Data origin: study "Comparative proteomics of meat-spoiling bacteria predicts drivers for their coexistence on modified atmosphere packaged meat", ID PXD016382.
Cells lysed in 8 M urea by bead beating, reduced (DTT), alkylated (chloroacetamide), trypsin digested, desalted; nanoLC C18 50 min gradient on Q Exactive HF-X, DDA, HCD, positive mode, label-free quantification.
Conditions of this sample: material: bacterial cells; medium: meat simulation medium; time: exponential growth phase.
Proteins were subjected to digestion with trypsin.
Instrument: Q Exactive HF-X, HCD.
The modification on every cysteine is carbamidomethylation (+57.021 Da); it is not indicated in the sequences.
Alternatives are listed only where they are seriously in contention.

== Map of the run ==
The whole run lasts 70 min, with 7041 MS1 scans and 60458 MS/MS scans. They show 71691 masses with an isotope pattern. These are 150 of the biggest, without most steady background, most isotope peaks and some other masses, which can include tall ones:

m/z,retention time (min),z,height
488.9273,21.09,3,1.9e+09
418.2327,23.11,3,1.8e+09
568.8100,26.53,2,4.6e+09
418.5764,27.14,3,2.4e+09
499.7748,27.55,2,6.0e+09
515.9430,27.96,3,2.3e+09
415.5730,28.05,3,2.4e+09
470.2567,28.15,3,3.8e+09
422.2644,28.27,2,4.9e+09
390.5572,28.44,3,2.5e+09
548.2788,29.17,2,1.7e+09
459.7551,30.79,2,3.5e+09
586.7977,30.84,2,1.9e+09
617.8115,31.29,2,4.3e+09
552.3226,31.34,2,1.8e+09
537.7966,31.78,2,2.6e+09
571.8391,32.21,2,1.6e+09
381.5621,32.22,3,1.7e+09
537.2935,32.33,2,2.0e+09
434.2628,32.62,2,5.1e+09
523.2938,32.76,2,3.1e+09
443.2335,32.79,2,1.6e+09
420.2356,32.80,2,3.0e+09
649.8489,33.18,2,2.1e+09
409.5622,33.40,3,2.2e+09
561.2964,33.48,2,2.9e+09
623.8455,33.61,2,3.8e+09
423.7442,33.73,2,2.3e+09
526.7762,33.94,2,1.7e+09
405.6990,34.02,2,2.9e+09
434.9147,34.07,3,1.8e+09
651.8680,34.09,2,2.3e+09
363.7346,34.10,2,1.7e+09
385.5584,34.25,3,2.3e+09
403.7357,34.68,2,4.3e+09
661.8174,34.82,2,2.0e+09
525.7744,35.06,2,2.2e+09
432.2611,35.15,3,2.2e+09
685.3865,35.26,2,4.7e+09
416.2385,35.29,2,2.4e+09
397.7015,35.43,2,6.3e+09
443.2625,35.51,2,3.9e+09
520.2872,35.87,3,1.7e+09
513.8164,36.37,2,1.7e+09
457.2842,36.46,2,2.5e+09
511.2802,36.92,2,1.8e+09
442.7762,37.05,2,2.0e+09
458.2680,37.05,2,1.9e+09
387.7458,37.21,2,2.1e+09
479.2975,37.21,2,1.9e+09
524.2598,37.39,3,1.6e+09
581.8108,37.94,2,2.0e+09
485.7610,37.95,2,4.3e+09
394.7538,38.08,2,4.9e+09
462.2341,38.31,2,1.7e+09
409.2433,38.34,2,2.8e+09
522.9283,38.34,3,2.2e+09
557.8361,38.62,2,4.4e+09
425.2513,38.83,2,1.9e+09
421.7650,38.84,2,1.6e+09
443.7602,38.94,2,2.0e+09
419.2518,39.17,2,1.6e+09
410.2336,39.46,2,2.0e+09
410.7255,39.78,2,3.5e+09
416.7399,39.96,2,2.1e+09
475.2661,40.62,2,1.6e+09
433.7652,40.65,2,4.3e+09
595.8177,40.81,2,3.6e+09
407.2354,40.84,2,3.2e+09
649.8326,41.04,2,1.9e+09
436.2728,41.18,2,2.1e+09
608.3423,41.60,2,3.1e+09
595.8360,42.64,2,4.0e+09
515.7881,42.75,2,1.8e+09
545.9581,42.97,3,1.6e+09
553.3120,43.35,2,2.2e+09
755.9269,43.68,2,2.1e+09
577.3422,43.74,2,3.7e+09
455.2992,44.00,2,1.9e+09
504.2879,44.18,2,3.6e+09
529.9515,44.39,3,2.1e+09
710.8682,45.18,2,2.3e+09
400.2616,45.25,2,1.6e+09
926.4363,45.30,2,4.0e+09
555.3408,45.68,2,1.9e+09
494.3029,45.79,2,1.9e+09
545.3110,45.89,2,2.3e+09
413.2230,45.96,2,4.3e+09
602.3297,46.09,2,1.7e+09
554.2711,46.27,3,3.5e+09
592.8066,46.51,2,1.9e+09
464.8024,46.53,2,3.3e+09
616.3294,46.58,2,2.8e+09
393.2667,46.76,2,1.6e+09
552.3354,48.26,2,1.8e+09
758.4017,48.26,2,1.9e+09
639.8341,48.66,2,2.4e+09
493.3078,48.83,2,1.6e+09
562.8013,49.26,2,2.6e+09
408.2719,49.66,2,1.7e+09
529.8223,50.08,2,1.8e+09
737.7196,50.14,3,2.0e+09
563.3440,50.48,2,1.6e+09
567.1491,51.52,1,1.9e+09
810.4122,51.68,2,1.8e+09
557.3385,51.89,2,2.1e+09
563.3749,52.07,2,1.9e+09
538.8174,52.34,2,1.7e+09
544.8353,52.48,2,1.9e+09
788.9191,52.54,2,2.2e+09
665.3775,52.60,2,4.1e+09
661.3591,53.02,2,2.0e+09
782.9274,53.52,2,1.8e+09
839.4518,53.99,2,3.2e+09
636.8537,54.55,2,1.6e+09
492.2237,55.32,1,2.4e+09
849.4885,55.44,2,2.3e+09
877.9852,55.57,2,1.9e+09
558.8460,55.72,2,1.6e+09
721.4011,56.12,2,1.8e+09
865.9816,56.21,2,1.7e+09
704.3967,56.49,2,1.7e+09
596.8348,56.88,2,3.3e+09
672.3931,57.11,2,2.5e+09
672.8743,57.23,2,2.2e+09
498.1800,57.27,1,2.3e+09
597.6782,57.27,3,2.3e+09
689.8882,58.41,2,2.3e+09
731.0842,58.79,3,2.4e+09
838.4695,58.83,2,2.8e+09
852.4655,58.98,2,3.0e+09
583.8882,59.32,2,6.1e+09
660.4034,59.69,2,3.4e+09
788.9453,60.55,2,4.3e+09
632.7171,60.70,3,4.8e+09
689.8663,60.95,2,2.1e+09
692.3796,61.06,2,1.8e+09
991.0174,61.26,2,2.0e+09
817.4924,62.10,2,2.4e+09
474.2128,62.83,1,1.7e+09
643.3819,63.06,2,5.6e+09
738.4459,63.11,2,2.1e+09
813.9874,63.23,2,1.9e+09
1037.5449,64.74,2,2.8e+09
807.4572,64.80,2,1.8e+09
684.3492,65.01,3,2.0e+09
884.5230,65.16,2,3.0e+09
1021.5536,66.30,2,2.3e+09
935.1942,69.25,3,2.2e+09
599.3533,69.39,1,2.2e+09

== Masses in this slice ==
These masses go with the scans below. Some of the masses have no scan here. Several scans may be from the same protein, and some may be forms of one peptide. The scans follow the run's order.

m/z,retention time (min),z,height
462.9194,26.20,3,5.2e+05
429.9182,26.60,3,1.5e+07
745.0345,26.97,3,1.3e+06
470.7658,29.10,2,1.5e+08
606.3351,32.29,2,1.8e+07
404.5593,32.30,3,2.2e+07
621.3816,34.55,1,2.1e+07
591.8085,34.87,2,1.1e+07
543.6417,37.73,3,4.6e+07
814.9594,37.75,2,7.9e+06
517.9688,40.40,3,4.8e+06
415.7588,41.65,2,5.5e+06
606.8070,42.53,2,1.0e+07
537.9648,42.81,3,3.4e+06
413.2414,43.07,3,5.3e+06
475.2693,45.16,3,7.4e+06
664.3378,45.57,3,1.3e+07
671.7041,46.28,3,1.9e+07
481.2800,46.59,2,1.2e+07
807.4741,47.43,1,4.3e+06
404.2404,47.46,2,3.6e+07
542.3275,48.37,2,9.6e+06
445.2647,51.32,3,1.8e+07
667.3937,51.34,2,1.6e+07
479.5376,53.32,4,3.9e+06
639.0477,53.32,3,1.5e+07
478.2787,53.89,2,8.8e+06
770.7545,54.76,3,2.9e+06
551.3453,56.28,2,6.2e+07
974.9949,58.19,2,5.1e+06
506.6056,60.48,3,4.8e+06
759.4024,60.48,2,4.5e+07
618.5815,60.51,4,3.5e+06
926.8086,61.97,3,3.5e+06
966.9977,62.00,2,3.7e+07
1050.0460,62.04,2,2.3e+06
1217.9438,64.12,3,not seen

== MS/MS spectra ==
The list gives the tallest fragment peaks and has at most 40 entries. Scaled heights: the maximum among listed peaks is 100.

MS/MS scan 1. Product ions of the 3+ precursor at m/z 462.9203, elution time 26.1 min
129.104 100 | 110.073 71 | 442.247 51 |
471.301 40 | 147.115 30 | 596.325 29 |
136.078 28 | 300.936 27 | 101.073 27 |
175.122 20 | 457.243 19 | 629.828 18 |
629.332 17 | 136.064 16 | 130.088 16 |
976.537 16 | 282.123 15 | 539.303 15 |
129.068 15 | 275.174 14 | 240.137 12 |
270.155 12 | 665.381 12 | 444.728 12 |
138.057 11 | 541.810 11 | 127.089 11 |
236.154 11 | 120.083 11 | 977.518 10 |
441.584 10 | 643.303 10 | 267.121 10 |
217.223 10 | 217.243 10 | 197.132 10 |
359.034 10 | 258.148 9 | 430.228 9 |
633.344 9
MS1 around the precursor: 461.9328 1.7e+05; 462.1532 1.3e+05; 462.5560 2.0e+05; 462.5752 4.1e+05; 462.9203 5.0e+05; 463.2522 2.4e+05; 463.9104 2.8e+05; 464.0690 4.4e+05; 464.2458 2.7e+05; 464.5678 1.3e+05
First choice: KM[Oxidation]FEAVGHPVQK - probable
Ions assigned:
  129.104 y1-H2O
  110.073 Imm-H
  471.301 y4
  147.115 y1
  101.073 Imm-Q
  457.243 prec-NH3³⁺
  629.828 y11²⁺
  130.088 y1-NH3
  275.174 y2
  665.381 y6
  236.154 y4²⁺
  120.083 Imm-F
  441.584 prec-CH4SO³⁺
  258.148 y2-NH3

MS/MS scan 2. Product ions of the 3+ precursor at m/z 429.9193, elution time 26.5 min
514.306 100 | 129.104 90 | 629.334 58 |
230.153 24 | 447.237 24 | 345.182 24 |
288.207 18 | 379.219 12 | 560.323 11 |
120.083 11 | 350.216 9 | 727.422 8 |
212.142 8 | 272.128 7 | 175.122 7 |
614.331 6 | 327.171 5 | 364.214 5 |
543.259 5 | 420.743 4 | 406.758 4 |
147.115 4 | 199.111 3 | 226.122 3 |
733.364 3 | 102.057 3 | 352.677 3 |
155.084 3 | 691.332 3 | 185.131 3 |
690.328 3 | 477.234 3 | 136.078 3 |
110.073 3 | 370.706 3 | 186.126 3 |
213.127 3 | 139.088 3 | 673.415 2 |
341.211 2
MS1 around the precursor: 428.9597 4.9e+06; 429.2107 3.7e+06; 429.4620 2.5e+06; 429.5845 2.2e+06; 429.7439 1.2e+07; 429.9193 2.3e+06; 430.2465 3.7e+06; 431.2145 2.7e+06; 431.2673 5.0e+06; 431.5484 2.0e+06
First choice: RKAEELITNGR isolated at M+1 - likely
Ions assigned:
  447.237 y4
  560.323 y5
  727.422 b6
  175.122 y1
  614.331 b5
  364.214 b6²⁺
  102.057 Imm-E
  673.415 y6

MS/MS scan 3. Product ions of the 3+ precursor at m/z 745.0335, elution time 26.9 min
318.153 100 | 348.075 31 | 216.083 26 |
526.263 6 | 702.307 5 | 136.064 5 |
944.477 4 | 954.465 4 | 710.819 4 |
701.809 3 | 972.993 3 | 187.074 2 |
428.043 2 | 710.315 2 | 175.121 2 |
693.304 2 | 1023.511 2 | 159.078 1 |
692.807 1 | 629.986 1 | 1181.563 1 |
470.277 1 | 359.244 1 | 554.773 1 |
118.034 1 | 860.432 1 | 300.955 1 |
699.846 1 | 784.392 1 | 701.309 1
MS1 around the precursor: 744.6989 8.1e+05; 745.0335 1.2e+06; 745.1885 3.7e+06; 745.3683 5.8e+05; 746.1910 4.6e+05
First choice: AGSMIGLFFNSGPVSNYQESK - possible
Ions assigned:
  526.263 y9²⁺
  954.465 y8
  554.773 y10²⁺

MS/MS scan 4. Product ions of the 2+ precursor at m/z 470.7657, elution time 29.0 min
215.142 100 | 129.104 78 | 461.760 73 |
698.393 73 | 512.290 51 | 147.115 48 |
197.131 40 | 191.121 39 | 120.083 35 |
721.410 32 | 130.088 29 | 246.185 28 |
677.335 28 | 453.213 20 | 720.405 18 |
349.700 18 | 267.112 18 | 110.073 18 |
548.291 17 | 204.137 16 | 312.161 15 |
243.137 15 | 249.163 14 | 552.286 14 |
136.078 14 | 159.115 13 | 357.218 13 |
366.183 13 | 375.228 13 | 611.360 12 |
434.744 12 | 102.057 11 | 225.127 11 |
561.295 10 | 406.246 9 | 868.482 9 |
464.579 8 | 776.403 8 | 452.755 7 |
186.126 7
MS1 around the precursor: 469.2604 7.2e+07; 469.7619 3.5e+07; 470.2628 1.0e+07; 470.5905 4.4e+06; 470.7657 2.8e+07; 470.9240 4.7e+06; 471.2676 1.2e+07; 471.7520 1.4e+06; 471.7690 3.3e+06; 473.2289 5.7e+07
First choice: ELSVHEVK - confident
Ions assigned:
  215.142 a2
  129.104 y1-H2O
  461.760 prec-H2O²⁺
  698.393 y6
  512.290 y4
  147.115 y1
  130.088 y1-NH3
  246.185 y2
  677.335 b6-H2O
  453.213 internal SVHE
  349.700 y6²⁺
  267.112 internal HE
  110.073 Imm-H
  548.291 b5-H2O
  312.161 b3-H2O
  243.137 b2
  357.218 y3-H2O
  366.183 internal VHE
  375.228 y3
  611.360 y5
  102.057 a1
  225.127 b2-H2O
  406.246 y7²⁺
  776.403 b7-H2O

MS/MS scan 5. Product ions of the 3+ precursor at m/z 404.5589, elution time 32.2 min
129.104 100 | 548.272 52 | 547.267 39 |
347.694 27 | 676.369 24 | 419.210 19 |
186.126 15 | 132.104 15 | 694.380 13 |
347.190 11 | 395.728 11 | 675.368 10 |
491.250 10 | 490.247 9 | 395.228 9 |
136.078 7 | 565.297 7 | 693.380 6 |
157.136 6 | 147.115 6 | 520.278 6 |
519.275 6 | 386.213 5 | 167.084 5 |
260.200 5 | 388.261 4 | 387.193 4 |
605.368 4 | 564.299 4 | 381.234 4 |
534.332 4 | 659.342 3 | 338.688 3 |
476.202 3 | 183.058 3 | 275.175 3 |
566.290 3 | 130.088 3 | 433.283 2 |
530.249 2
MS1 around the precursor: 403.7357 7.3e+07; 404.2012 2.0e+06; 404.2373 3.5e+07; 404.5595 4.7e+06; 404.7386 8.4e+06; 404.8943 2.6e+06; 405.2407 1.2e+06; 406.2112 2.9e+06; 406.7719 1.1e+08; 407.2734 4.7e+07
First choice: QMYALATTGKK - probable
Ions assigned:
  136.078 Imm-Y
  147.115 y1
  605.368 y6
  534.332 y5
  476.202 b4-H2O
  130.088 y1-NH3
  433.283 y4

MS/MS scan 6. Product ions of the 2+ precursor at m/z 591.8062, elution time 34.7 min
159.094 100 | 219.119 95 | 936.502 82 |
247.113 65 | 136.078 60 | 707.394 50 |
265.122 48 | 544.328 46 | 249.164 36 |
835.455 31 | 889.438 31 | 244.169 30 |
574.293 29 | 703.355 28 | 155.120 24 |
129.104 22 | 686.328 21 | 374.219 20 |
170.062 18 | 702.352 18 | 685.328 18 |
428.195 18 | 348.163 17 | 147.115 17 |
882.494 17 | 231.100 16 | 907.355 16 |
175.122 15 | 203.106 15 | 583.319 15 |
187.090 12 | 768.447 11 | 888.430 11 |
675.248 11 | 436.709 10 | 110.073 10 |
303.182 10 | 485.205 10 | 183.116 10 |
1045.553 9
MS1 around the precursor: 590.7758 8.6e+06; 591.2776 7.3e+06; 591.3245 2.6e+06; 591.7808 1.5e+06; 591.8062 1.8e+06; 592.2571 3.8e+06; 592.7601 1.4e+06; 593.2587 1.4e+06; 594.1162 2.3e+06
First choice: M[Oxidation]VTQYGIAGAR - probable
Ions assigned:
  219.119 a2
  936.502 y9
  247.113 b2
  136.078 Imm-Y
  707.394 y7
  544.328 y6
  835.455 y8
  374.219 y4
  348.163 b3
  175.122 y1
  303.182 y3
  183.116 b2-CH4SO

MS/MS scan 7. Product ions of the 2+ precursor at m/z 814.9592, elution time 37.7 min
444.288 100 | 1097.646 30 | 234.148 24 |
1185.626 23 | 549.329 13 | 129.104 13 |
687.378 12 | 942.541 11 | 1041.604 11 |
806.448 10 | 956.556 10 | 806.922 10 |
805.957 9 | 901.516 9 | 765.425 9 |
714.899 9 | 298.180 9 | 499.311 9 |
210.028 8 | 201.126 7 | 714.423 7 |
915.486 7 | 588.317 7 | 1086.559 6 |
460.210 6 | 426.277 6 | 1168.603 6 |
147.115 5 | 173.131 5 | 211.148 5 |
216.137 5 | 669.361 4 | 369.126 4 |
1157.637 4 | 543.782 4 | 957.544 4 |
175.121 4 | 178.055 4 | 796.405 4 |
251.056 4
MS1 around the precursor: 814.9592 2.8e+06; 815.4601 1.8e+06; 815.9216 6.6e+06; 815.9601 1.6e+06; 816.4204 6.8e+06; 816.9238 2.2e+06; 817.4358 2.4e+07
First choice: VTGSDKVEVNGVPLSK - confident
Ions assigned:
  444.288 y4
  234.148 y2
  1185.626 b12
  129.104 y1-H2O
  687.378 b7
  942.541 y9
  1041.604 y10
  806.448 prec-NH3²⁺
  805.957 prec-H2O²⁺
  765.425 y15²⁺
  714.899 y14²⁺
  298.180 internal PLS
  201.126 b2
  714.423 y7
  915.486 b9
  1086.559 b11
  460.210 b5
  426.277 y4-H2O
  1168.603 b12-NH3
  147.115 y1
  173.131 a2
  211.148 internal PL
  216.137 y2-H2O
  669.361 b7-H2O
  1157.637 a12
  543.782 b11²⁺

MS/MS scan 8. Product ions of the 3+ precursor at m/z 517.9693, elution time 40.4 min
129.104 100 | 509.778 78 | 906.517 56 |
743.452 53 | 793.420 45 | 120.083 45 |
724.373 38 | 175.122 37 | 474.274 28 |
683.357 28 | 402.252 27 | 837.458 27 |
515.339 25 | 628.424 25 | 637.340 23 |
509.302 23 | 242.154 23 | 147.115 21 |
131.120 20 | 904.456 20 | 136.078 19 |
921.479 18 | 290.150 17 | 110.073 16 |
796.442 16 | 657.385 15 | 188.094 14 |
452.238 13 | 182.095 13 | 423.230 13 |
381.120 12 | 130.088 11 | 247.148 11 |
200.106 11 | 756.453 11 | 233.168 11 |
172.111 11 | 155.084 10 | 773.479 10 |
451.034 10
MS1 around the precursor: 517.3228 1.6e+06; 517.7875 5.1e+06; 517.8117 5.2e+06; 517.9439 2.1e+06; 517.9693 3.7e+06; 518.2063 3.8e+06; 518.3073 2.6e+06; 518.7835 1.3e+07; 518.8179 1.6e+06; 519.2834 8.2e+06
First choice: KAIMVNVLGQHVDK - probable
Ions assigned:
  129.104 y1-H2O
  683.357 y6
  147.115 y1
  110.073 Imm-H
  796.442 y7
  657.385 b6
  130.088 y1-NH3
  756.453 b7

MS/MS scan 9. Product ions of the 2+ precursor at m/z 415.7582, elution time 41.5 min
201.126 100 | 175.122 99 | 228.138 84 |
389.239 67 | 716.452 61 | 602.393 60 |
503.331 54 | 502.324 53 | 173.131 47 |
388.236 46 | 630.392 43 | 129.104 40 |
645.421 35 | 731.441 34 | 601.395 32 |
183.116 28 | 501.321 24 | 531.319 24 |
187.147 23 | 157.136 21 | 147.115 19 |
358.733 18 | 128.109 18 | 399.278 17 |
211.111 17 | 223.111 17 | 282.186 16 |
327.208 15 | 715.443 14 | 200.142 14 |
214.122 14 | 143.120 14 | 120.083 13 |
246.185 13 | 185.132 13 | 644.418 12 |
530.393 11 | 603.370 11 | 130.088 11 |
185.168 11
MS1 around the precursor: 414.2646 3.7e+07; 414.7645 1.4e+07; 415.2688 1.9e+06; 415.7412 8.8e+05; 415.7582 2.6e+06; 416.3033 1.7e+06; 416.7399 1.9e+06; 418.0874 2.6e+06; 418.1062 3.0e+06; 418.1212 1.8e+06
First choice: VTVGDIVK - confident
Ions assigned:
  201.126 b2
  173.131 a2
  630.392 y6
  129.104 y1-H2O
  731.441 y7
  183.116 b2-H2O
  531.319 y5
  147.115 y1
  282.186 b3-H2O
  246.185 y2
  130.088 y1-NH3

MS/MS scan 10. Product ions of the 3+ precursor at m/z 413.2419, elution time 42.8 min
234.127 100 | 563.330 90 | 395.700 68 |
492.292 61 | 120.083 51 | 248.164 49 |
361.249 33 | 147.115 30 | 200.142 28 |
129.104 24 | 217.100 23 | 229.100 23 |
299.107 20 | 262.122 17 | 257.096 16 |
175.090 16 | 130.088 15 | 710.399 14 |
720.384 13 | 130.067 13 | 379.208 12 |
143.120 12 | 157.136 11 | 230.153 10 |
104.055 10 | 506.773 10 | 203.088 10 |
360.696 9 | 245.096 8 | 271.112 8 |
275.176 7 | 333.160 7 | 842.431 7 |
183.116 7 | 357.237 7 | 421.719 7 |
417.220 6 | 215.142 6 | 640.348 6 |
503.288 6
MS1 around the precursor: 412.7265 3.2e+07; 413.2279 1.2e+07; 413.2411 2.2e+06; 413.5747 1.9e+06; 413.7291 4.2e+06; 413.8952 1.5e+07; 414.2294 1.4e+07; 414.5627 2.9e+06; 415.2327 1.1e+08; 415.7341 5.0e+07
First choice: AIVELTIHEGR - possible
Ions assigned:
  157.136 a2

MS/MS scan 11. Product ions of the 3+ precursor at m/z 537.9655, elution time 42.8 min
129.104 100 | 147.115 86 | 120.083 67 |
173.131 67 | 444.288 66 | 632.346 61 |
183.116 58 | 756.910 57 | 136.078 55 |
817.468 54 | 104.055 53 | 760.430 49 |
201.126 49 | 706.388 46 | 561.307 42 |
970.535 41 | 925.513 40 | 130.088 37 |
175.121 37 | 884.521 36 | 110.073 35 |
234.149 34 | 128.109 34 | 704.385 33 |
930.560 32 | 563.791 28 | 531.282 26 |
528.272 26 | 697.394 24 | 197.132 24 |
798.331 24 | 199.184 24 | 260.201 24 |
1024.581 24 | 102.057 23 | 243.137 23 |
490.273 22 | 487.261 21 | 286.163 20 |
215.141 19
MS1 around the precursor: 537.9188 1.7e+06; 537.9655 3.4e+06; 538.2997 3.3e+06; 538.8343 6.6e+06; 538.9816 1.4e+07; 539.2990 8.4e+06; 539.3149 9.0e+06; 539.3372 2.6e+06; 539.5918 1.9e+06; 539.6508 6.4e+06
Against scan 7, the neutral mass is about 17.03 Da lighter. Shared peaks include that scan's b2, y1, y2 and y4. Shifted by that mass, divided by the ion's charge: that scan's y7 to 697.394, y9 to 925.513, y10 to 1024.581, y14²⁺ to 706.388, y15²⁺ to 756.910.
First choice: VTGSDKVEVN[Ammonia-loss]GVPLSK - likely
Ions assigned:
  129.104 y1-H2O
  147.115 y1
  173.131 a2
  444.288 y4
  183.116 b2-H2O
  756.910 y15²⁺
  201.126 b2
  706.388 y14²⁺
  925.513 y9
  130.088 y1-NH3
  234.149 y2
  697.394 y7
  1024.581 y10
  102.057 Imm-E

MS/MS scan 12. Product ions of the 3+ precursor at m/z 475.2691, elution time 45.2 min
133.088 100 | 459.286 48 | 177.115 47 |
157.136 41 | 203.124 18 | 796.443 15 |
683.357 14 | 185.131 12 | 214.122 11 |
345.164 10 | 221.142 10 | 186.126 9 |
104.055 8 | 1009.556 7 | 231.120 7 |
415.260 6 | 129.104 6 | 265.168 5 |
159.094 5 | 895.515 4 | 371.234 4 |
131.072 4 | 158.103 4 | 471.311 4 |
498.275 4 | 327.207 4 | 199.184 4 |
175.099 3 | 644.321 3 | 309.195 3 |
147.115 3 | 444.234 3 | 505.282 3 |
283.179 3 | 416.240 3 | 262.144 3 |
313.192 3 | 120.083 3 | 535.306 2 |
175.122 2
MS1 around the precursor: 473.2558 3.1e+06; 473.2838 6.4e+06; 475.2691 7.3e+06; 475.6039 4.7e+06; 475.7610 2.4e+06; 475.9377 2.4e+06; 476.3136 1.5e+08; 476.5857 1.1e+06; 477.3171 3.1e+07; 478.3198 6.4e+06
Relative to scan 8, this peptide measures about 128.10 Da lighter. Shared peaks include that scan's y1, y6 and y7.
First choice: AIMVNVLGQHVDK - confident
Ions assigned:
  157.136 a2
  796.443 y7
  683.357 y6
  185.131 b2
  345.164 internal MVN
  104.055 Imm-M
  1009.556 y9
  129.104 y1-H2O
  895.515 y8
  498.275 y4
  327.207 internal NVL
  147.115 y1
  444.234 internal MVNV
  505.282 y9²⁺
  262.144 y2
  313.192 internal VNV

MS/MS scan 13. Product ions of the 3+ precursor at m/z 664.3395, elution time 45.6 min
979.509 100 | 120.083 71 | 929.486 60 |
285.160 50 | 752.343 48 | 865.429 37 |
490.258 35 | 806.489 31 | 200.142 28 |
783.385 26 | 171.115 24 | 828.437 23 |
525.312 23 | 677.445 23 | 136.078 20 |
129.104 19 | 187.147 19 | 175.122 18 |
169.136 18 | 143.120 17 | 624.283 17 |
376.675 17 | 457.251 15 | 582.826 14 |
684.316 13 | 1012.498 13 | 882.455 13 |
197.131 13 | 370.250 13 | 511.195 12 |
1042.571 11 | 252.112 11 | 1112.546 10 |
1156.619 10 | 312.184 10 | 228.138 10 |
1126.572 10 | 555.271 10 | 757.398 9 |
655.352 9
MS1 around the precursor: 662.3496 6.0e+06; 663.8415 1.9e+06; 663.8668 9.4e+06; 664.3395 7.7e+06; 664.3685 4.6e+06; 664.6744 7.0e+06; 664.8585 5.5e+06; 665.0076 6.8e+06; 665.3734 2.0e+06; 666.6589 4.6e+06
First choice: NHSGDIQLFPVVENEHR - confident
Ions assigned:
  979.509 y8
  120.083 Imm-F
  752.343 b7
  865.429 b8
  490.258 y8²⁺
  783.385 y6
  175.122 y1
  169.136 internal PV-CO
  624.283 b6
  376.675 b7²⁺
  684.316 y5
  1012.498 b9
  882.455 y7
  197.131 internal PV
  511.195 b5
  252.112 b2
  312.184 y2
  1126.572 y9
  555.271 y4
Apparently also in the isolation window: VANITANSVFYK [z=2] - b2 171.115, b3 285.160, y3 457.251, y6 757.398, y7 828.437, y8 929.486, y9 1042.571, y10 1156.619

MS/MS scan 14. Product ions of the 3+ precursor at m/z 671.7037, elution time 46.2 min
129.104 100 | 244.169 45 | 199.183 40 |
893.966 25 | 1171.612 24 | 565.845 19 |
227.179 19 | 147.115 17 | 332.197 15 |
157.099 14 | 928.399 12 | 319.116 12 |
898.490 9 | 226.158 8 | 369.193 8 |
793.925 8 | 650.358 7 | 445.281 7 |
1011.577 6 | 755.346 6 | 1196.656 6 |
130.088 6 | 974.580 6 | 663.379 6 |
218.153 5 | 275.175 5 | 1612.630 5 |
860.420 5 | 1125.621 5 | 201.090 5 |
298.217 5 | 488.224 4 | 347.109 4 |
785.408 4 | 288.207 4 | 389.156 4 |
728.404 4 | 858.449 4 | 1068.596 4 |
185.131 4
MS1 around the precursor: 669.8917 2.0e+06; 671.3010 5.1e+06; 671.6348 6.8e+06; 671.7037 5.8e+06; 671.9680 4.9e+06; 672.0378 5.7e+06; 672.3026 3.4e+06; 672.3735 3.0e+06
First choice: IIAEMGVKPTINAEEEIR - probable
Ions assigned:
  199.183 a2
  893.966 y16²⁺
  1171.612 y10
  227.179 b2
  793.925 y14²⁺
  650.358 y11²⁺
  860.420 y7
  298.217 b3
  785.408 y14-NH3²⁺
  288.207 y2
  389.156 internal AEMG
  728.404 y13²⁺
  858.449 y15²⁺

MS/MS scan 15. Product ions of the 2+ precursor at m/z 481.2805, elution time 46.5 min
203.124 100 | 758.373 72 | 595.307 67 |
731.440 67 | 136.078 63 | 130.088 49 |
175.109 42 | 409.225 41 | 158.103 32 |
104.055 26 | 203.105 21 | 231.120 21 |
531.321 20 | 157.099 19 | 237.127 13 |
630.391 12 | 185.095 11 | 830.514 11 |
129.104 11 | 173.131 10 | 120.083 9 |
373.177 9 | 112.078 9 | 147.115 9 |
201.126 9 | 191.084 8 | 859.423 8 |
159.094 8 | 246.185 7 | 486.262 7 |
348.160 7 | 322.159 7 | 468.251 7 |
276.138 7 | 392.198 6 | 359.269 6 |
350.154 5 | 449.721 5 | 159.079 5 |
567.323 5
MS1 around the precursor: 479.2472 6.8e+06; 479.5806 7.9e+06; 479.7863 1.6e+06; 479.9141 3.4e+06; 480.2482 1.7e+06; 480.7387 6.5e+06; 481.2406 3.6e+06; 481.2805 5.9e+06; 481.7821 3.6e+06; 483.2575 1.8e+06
Against scan 9, the neutral mass is about 131.04 Da heavier. Recurring here: that scan's y1, y2, y5, y6 and y7.
First choice: MVTVGDIVK - confident
Ions assigned:
  203.124 a2
  731.440 y7
  130.088 y1-NH3
  104.055 Imm-M
  231.120 b2
  531.321 y5
  630.391 y6
  830.514 y8
  129.104 y1-H2O
  373.177 internal TVGD
  147.115 y1
  246.185 y2
  359.269 y3
Apparently also in the isolation window: TTYWSFR [z=2] - b2 203.105, y3 409.225, y4 595.307, y5 758.373, y6 859.423

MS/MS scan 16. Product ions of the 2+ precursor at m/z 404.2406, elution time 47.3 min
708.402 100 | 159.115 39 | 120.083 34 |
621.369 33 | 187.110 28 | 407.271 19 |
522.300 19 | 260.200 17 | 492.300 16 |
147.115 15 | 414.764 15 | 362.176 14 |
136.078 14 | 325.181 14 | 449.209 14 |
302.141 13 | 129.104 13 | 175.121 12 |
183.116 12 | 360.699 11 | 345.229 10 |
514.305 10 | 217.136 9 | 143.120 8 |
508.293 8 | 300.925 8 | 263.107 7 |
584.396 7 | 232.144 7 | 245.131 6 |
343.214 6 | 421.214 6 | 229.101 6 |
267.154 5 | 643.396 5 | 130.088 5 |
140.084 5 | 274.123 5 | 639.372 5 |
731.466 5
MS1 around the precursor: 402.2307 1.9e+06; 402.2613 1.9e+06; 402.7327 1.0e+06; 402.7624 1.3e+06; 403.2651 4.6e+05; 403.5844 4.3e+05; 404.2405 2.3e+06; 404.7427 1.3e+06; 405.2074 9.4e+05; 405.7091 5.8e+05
First choice: VSVDFLK - probable
Ions assigned:
  708.402 y6
  159.115 a2
  120.083 Imm-F
  621.369 y5
  187.110 b2
  407.271 y3
  522.300 y4
  260.200 y2
  147.115 y1
  362.176 internal VDF
  449.209 internal SVDF
  302.141 internal SVD
  129.104 y1-H2O
  263.107 internal DF
  130.088 y1-NH3

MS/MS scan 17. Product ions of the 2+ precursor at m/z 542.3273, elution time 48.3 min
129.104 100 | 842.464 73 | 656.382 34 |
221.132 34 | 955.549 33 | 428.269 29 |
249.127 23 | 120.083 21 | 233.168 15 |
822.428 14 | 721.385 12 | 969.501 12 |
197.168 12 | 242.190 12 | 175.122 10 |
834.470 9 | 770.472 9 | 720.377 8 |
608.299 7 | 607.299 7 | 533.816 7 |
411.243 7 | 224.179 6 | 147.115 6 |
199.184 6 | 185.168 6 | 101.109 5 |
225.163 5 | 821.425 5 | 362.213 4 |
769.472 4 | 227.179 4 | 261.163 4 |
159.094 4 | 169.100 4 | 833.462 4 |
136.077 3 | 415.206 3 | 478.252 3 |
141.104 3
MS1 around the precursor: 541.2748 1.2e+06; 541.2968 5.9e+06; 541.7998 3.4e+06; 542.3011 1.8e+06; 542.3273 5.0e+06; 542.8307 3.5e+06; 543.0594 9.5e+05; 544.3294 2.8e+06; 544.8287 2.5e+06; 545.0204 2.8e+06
First choice: KLWDLPGVR - confident
Ions assigned:
  842.464 y7
  656.382 b5
  955.549 y8
  428.269 b3
  242.190 b2
  175.122 y1
  533.816 prec-NH3²⁺
  411.243 b3-NH3
  224.179 b2-H2O
  101.109 a1
  225.163 b2-NH3
  159.094 Imm-W
  415.206 internal LWD

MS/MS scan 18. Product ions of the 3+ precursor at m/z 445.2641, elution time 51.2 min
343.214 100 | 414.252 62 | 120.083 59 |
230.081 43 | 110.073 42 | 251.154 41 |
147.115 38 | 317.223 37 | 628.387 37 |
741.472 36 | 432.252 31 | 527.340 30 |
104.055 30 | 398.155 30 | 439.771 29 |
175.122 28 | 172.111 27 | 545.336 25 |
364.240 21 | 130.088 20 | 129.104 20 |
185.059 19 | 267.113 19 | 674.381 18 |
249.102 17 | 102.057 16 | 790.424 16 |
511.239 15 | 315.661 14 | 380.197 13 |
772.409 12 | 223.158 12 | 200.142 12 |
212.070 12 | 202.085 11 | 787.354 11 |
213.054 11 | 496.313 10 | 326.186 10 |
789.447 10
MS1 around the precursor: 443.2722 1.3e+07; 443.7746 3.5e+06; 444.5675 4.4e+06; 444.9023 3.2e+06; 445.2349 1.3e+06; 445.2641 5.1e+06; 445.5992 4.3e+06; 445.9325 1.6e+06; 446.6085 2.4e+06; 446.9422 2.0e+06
First choice: DNILHLTIAPAR - confident
Ions assigned:
  343.214 y3
  414.252 y4
  230.081 b2
  110.073 Imm-H
  251.154 internal LH
  628.387 y6
  741.472 y7
  527.340 y5
  439.771 y8²⁺
  175.122 y1
  172.111 y3²⁺
  364.240 internal ILH
  790.424 b7-NH3
  223.158 internal LH-CO
  212.070 b2-H2O
  202.085 a2
  213.054 b2-NH3
  496.313 y9²⁺
  326.186 y3-NH3

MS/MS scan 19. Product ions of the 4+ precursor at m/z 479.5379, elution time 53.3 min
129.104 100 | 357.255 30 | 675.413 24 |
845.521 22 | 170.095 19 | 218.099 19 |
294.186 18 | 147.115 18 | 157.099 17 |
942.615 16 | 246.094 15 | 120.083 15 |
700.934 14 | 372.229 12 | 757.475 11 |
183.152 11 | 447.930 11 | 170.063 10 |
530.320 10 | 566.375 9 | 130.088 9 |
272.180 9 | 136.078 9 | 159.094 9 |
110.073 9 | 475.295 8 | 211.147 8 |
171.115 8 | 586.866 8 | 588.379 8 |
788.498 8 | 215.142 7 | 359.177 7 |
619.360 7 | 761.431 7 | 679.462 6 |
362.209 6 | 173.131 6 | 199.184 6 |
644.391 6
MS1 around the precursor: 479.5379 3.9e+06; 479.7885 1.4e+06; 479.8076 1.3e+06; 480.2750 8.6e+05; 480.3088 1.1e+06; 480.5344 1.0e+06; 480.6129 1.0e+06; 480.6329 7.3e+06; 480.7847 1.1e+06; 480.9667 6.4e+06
First choice: GVNMIIAHHPLLYVPIK - probable
Ions assigned:
  129.104 a2
  357.255 y3
  218.099 internal NM-CO
  147.115 y1
  157.099 b2
  942.615 y8
  246.094 internal NM
  700.934 y12²⁺
  757.475 y13²⁺
  183.152 internal PL-CO
  130.088 y1-NH3
  136.078 Imm-Y
  110.073 Imm-H
  211.147 internal PL
  359.177 internal NMI
  644.391 y11²⁺
Apparently also in the isolation window: LGISLLGTGK [z=2] - b2 171.115, y4 362.209, y5 475.295, y6 588.379, y7 675.413, y8 788.498, y9 845.521

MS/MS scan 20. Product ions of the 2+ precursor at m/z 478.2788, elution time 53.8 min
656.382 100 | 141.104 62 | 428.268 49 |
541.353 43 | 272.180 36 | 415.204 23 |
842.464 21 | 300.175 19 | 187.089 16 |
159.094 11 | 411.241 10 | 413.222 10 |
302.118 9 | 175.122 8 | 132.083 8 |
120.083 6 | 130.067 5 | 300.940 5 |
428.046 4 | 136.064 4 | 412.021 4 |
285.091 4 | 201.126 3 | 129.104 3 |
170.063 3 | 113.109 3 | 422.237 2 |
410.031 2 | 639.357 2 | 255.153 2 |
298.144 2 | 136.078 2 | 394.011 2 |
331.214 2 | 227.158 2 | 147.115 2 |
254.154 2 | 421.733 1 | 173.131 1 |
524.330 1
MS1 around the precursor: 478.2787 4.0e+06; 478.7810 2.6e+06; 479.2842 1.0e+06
Against scan 17, this peptide measures about 128.10 Da lighter. Recurring here: that scan's y1 and y7. Moved by the same mass: that scan's b3 to 300.175 (b2 here).
First choice: LWDLPGVR - confident
Ions assigned:
  656.382 y6
  428.268 y4
  541.353 y5
  272.180 a2
  415.204 b3
  842.464 y7
  300.175 b2
  159.094 Imm-W
  411.241 y4-NH3
  413.222 y7-NH3²⁺
  302.118 internal WD
  175.122 y1
  639.357 y6-NH3
  331.214 y3
  254.154 internal PGV
  421.733 y7²⁺
  524.330 y5-NH3

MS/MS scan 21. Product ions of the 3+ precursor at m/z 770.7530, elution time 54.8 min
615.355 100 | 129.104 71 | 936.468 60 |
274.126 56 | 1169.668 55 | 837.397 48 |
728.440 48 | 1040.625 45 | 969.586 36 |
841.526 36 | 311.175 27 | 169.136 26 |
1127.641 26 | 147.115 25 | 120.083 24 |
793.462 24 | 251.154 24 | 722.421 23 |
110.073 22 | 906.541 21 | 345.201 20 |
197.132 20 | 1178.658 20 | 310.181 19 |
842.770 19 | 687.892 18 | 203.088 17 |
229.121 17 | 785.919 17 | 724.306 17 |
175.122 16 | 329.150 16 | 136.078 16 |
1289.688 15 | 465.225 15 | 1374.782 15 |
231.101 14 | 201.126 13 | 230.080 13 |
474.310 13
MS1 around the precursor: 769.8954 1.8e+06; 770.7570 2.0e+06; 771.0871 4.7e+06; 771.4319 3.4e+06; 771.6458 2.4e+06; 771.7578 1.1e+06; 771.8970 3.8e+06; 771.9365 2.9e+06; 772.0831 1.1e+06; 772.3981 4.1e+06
First choice: NNHVSDGIVPVNSALAGELIYK - probable
Ions assigned:
  129.104 y1-H2O
  936.468 b9
  837.397 b8
  311.175 internal PVN
  147.115 y1
  793.462 y7
  722.421 y6
  110.073 Imm-H
  906.541 y8
  1178.658 y11
  310.181 y2
  687.892 y13²⁺
  785.919 b16-H2O²⁺
  724.306 b7
  136.078 Imm-Y
  465.225 b4
  1374.782 y13

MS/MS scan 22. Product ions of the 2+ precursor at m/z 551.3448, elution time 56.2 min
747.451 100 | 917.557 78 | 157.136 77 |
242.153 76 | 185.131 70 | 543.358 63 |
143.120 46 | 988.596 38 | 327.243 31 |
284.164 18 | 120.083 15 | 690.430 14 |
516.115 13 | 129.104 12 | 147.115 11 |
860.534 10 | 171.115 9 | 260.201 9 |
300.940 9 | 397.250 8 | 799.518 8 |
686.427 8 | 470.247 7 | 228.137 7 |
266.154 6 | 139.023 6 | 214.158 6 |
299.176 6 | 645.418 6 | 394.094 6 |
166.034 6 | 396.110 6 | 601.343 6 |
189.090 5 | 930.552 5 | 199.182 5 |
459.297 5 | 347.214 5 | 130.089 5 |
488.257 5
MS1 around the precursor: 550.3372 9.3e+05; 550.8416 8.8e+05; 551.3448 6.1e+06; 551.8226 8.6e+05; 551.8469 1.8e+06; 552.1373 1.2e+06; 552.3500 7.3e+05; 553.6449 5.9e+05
First choice: IAGIGFPSVLK - confident
Ions assigned:
  747.451 y7
  917.557 y9
  157.136 a2
  242.153 b3
  185.131 b2
  543.358 y5
  143.120 internal GI-CO
  988.596 y10
  284.164 internal PSV
  120.083 Imm-F
  690.430 y6
  129.104 y1-H2O
  147.115 y1
  860.534 y8
  171.115 internal GI
  260.201 y2
  397.250 internal PSVL
  228.137 internal GIG
  266.154 internal PSV-H2O
  214.158 a3
  299.176 internal AGIG
  130.089 y1-NH3

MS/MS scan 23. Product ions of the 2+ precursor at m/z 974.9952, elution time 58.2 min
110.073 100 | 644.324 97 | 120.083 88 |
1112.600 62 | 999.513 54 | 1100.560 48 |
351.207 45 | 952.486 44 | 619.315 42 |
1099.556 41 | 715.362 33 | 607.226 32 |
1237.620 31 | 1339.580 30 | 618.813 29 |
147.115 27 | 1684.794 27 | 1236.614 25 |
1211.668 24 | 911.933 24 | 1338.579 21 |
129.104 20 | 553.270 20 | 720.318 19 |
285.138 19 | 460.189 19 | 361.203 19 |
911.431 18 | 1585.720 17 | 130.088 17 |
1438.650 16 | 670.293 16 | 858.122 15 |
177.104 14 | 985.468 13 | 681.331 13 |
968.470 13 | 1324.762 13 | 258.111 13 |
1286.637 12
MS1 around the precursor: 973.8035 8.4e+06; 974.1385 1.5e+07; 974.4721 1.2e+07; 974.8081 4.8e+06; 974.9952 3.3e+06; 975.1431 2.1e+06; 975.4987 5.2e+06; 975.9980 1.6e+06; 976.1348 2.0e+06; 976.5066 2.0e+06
First choice: EQYGM[Oxidation]LVLGNLAPGEWR - confident
Ions assigned:
  644.324 y5
  1112.600 y10
  999.513 y9
  715.362 y6
  607.226 b5-H2O
  1211.668 y11
  720.318 b6-H2O
  460.189 b4-H2O
  361.203 y2
  1324.762 y12
  258.111 b2
Apparently also in the isolation window: GFGFIEREDGDDVFVHFSAIQSDGFK [z=3] - y1 147.115, y3 351.207, y5 553.270, y6 681.331, y9 952.486, y10 1099.556, y11 1236.614, b12 1338.579

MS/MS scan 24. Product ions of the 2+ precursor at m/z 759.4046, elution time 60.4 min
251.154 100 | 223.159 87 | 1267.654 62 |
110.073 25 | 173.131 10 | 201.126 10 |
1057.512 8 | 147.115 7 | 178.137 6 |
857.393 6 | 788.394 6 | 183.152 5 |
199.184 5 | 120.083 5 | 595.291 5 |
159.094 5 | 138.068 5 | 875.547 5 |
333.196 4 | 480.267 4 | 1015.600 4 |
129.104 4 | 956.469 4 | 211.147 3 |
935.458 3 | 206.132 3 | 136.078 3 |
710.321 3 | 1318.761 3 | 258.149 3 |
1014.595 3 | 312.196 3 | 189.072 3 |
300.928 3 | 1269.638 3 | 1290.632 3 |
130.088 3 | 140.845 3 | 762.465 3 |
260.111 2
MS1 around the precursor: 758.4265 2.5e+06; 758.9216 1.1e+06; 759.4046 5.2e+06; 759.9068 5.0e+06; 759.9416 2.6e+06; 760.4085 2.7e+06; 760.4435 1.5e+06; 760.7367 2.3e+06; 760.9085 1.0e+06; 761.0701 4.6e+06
First choice: HLPITVFDDFWK - confident
Ions assigned:
  251.154 b2
  223.159 a2
  1267.654 y10
  110.073 Imm-H
  1057.512 y8
  147.115 y1
  857.393 y6
  183.152 internal LP-CO
  120.083 Imm-F
  595.291 y4
  159.094 Imm-W
  333.196 y2
  480.267 y3
  129.104 y1-H2O
  956.469 y7
  211.147 internal LP
  710.321 y5
  312.196 internal PIT
  130.088 y1-NH3
Apparently also in the isolation window: SLGADTVLVQQFLK [z=2] - b2 201.126, b3 258.149, y6 762.465, y7 875.547, y12 1318.761

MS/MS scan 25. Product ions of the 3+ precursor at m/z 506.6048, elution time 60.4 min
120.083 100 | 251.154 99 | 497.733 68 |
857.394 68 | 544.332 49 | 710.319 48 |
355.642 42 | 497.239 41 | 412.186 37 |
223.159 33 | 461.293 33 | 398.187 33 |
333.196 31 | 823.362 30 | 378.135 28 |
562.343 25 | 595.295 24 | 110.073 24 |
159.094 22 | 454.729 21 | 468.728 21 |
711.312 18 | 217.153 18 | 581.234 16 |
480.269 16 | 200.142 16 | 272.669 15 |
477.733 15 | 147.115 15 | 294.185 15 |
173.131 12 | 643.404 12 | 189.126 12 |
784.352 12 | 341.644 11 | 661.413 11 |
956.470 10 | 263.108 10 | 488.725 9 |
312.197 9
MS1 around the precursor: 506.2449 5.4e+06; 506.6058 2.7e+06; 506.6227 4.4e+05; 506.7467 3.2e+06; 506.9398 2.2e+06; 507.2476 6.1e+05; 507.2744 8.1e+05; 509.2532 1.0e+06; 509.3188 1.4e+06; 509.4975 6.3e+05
Same neutral mass as scan 24, at another charge and at about the same time. Shared peaks include scan 24's b2, y1, y2, y3, y4, y5, y6 and y7.
First choice: HLPITVFDDFWK - confident
Ions assigned:
  120.083 Imm-F
  251.154 b2
  857.394 y6
  544.332 b5-H2O
  710.319 y5
  223.159 a2
  461.293 b4
  333.196 y2
  378.135 internal FDD
  562.343 b5
  595.295 y4
  110.073 Imm-H
  159.094 Imm-W
  480.269 y3
  272.669 b5-H2O²⁺
  147.115 y1
  294.185 internal PIT-H2O
  643.404 b6-H2O
  661.413 b6
  956.470 y7
  263.108 internal FD
  312.197 internal PIT

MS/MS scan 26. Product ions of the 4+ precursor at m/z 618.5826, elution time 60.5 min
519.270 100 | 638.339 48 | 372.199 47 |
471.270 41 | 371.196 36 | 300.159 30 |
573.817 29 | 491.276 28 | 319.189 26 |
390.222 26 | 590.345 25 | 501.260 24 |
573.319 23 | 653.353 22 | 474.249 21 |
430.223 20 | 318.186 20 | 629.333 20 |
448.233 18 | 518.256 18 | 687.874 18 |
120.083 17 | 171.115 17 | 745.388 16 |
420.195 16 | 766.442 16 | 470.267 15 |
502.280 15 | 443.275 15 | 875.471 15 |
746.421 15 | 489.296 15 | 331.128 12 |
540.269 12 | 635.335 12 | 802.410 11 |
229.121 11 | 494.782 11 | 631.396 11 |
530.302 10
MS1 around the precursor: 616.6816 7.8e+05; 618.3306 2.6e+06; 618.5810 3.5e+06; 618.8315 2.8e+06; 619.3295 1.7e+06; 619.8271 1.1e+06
First choice: MGHITLLTNDVESALEDLKNTR isolated at M+1 - confident
Ions assigned:
  638.339 y11²⁺
  573.817 y10²⁺
  653.353 b6
  629.333 y11-H2O²⁺
  687.874 y12²⁺
  745.388 y13²⁺
  766.442 b7
  875.471 y7
  746.421 y6
  331.128 internal TND
  540.269 b5
  802.410 y14²⁺
  494.782 y8²⁺
  631.396 y5
  530.302 y9²⁺

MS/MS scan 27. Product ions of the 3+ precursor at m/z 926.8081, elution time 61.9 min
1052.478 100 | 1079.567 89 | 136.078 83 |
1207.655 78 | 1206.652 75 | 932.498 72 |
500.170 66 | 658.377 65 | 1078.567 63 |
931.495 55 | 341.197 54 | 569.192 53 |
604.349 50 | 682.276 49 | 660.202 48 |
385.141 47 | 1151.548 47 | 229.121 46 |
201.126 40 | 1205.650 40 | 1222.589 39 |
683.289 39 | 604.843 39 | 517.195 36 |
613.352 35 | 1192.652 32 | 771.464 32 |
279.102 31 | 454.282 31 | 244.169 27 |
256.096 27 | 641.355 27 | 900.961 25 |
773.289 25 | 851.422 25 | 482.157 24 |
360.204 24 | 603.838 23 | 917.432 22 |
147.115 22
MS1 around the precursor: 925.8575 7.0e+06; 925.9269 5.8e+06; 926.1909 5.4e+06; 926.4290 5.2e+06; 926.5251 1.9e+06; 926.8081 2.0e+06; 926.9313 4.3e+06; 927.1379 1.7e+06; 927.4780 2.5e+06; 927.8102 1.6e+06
First choice: LDYDTSGLIVLTNDGDFANILM[Oxidation]HPK - probable
Ions assigned:
  136.078 Imm-Y
  229.121 b2
  201.126 a2
  244.169 y2
  641.355 y5
  900.961 y16²⁺
  851.422 y15²⁺
  147.115 y1
Apparently also in the isolation window: SLDEGQAVSFDVEDGQR [z=2] - y3 360.204, y9 1052.478, y10 1151.548, y11 1222.589

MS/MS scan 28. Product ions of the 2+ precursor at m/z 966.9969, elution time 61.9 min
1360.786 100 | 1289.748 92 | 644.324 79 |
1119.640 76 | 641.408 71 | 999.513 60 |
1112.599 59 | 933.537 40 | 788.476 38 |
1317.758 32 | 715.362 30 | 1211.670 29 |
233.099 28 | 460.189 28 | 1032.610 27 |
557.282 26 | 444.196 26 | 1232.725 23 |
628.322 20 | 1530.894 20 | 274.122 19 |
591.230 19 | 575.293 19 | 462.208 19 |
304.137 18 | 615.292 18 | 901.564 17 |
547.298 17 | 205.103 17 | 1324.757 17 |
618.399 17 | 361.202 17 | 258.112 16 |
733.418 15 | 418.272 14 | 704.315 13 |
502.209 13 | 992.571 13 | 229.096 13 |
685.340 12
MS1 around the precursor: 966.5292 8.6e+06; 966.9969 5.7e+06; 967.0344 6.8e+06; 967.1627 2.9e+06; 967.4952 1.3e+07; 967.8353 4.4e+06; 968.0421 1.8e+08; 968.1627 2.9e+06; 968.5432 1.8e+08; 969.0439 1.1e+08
Against scan 23, the neutral mass is about 16.00 Da lighter. The peaks in common include that scan's b2, y2, y5, y6, y9, y10, y11 and y12.
First choice: EQYGMLVLGNLAPGEWR - confident
Ions assigned:
  644.324 y5
  999.513 y9
  1112.599 y10
  715.362 y6
  1211.670 y11
  460.189 b4-H2O
  591.230 b5-H2O
  1324.757 y12
  361.202 y2
  258.112 b2
  704.315 b6-H2O

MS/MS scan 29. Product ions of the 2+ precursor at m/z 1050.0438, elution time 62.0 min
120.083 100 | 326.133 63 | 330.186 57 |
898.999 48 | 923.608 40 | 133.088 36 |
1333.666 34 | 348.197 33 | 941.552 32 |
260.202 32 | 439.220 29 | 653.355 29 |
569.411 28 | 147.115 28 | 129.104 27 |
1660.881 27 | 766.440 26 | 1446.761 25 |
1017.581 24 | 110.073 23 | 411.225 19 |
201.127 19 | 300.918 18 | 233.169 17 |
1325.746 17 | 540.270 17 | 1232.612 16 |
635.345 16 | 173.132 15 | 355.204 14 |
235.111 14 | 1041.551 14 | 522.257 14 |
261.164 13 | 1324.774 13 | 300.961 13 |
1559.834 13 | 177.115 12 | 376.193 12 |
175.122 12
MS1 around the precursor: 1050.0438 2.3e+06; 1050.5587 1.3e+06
First choice: MGHITLLTNDVESALEDLK - probable
Ions assigned:
  326.133 b3
  1333.666 y12
  260.202 y2
  439.220 b4
  653.355 b6
  147.115 y1
  129.104 y1-H2O
  1660.881 y15
  766.440 b7
  1446.761 y13
  110.073 Imm-H
  411.225 a4
  540.270 b5
  1232.612 y11
  635.345 b6-H2O
  1041.551 prec-NH3²⁺
  522.257 b5-H2O
  1559.834 y14

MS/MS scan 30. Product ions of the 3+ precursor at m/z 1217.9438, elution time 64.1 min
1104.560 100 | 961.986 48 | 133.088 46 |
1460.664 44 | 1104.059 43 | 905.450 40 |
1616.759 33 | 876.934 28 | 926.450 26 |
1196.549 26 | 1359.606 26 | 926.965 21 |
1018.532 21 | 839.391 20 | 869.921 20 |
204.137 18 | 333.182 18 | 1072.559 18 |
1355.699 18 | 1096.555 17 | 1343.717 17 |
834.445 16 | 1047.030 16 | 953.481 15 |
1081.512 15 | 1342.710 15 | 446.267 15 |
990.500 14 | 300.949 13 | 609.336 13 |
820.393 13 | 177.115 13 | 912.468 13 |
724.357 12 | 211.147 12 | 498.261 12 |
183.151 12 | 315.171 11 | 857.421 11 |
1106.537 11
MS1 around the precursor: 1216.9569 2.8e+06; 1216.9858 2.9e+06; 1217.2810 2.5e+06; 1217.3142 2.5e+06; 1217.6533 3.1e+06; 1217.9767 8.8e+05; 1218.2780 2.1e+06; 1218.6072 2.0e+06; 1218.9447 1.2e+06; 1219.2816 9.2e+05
First choice: IPTADLEEDRPALSDEVALGVTYDEIDDYLEGK - confident
Ions assigned:
  961.986 b18²⁺
  1460.664 y12
  1616.759 y14
  876.934 b16²⁺
  926.450 b17²⁺
  1196.549 y10
  1359.606 y11
  1018.532 b19²⁺
  839.391 y7
  204.137 y2
  333.182 y3
  1096.555 b21²⁺
  1047.030 b20²⁺
  953.481 b18-NH3²⁺
  1081.512 y9
  446.267 y4
  609.336 y5
  724.357 y6
  211.147 b2
  498.261 b5
  183.151 a2
  315.171 y3-H2O

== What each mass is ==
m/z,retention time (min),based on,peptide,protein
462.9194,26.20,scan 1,KM[Oxidation]FEAVGHPVQK,rluB
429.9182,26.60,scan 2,RKAEELITNGR isolated at M+1 (uncertain),"rluB, if the peptide is right"
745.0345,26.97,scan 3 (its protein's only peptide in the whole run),AGSMIGLFFNSGPVSNYQESK (uncertain),"hemL, if the peptide is right (rests on one peptide)"
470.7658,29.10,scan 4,ELSVHEVK,rluB
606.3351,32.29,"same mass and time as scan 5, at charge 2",QMYALATTGKK,rluB
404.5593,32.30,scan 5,QMYALATTGKK,rluB
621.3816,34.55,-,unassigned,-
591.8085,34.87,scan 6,M[Oxidation]VTQYGIAGAR,nadE
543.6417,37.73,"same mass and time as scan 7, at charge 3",VTGSDKVEVNGVPLSK,rluB
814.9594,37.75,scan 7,VTGSDKVEVNGVPLSK,rluB
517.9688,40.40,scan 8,KAIMVNVLGQHVDK,purK
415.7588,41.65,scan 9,VTVGDIVK,GTP cyclohydrolase 1 type 2 homolog (A0A2X0Q454)
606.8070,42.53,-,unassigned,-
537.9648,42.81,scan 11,VTGSDKVEVN[Ammonia-loss]GVPLSK (uncertain),"rluB, if the peptide is right"
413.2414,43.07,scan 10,AIVELTIHEGR (uncertain),"rluB, if the peptide is right"
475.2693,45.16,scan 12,AIMVNVLGQHVDK,purK
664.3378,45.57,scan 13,NHSGDIQLFPVVENEHR,purK
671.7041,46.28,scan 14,IIAEMGVKPTINAEEEIR,nadE
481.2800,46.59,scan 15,MVTVGDIVK,GTP cyclohydrolase 1 type 2 homolog (A0A2X0Q454)
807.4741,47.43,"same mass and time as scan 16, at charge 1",VSVDFLK,nadE
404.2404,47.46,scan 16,VSVDFLK,nadE
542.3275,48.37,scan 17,KLWDLPGVR,GTP cyclohydrolase 1 type 2 homolog (A0A2X0Q454)
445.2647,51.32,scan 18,DNILHLTIAPAR,purK
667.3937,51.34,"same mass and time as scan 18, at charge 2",DNILHLTIAPAR,purK
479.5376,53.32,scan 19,GVNMIIAHHPLLYVPIK,GTP cyclohydrolase 1 type 2 homolog (A0A2X0Q454)
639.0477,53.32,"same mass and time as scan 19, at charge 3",GVNMIIAHHPLLYVPIK,GTP cyclohydrolase 1 type 2 homolog (A0A2X0Q454)
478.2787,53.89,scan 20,LWDLPGVR,GTP cyclohydrolase 1 type 2 homolog (A0A2X0Q454)
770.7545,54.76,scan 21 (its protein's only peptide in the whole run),NNHVSDGIVPVNSALAGELIYK,Alpha/beta hydrolase (A0A291KES0) (rests on one peptide)
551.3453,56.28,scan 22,IAGIGFPSVLK,purK
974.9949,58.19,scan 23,EQYGM[Oxidation]LVLGNLAPGEWR,rluB
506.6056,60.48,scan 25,HLPITVFDDFWK,nadE
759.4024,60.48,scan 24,HLPITVFDDFWK,nadE
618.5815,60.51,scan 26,MGHITLLTNDVESALEDLKNTR isolated at M+1,purK
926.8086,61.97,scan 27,LDYDTSGLIVLTNDGDFANILM[Oxidation]HPK,rluB
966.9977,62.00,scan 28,EQYGMLVLGNLAPGEWR,rluB
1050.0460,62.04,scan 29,MGHITLLTNDVESALEDLK,purK
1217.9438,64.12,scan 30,IPTADLEEDRPALSDEVALGVTYDEIDDYLEGK,nadE

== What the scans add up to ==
- Scans 1, 4, 5, 7, 23, 27 and 28: 6 peptides of Pseudouridine synthase (rluB, A0A1D2LJ05). These scans cover residues 42-57, 101-125, 192-203 and 207-242 of its 242 residues. Scans 2, 10 and 11 may belong here too.
- Scans 6, 14, 16, 24, 25 and 30: 5 peptides of NH(3)-dependent NAD(+) synthetase (nadE, A0A1D2LV42). These scans cover residues 7-31, 142-152, 208-240 and 262-273 of its 274 residues.
- Scans 8, 12, 13, 18, 22, 26 and 29: 7 peptides of N5-carboxyaminoimidazole ribonucleotide synthase (purK, A0A1D2K8D7). These scans cover residues 137-147, 198-226, 309-322 and 349-370 of its 373 residues.
- Scans 9, 15, 17, 19 and 20: 5 peptides of GTP cyclohydrolase 1 type 2 homolog (BTBSAS_230030, A0A2X0Q454). These scans cover residues 1-9, 58-74 and 160-168 of its 262 residues.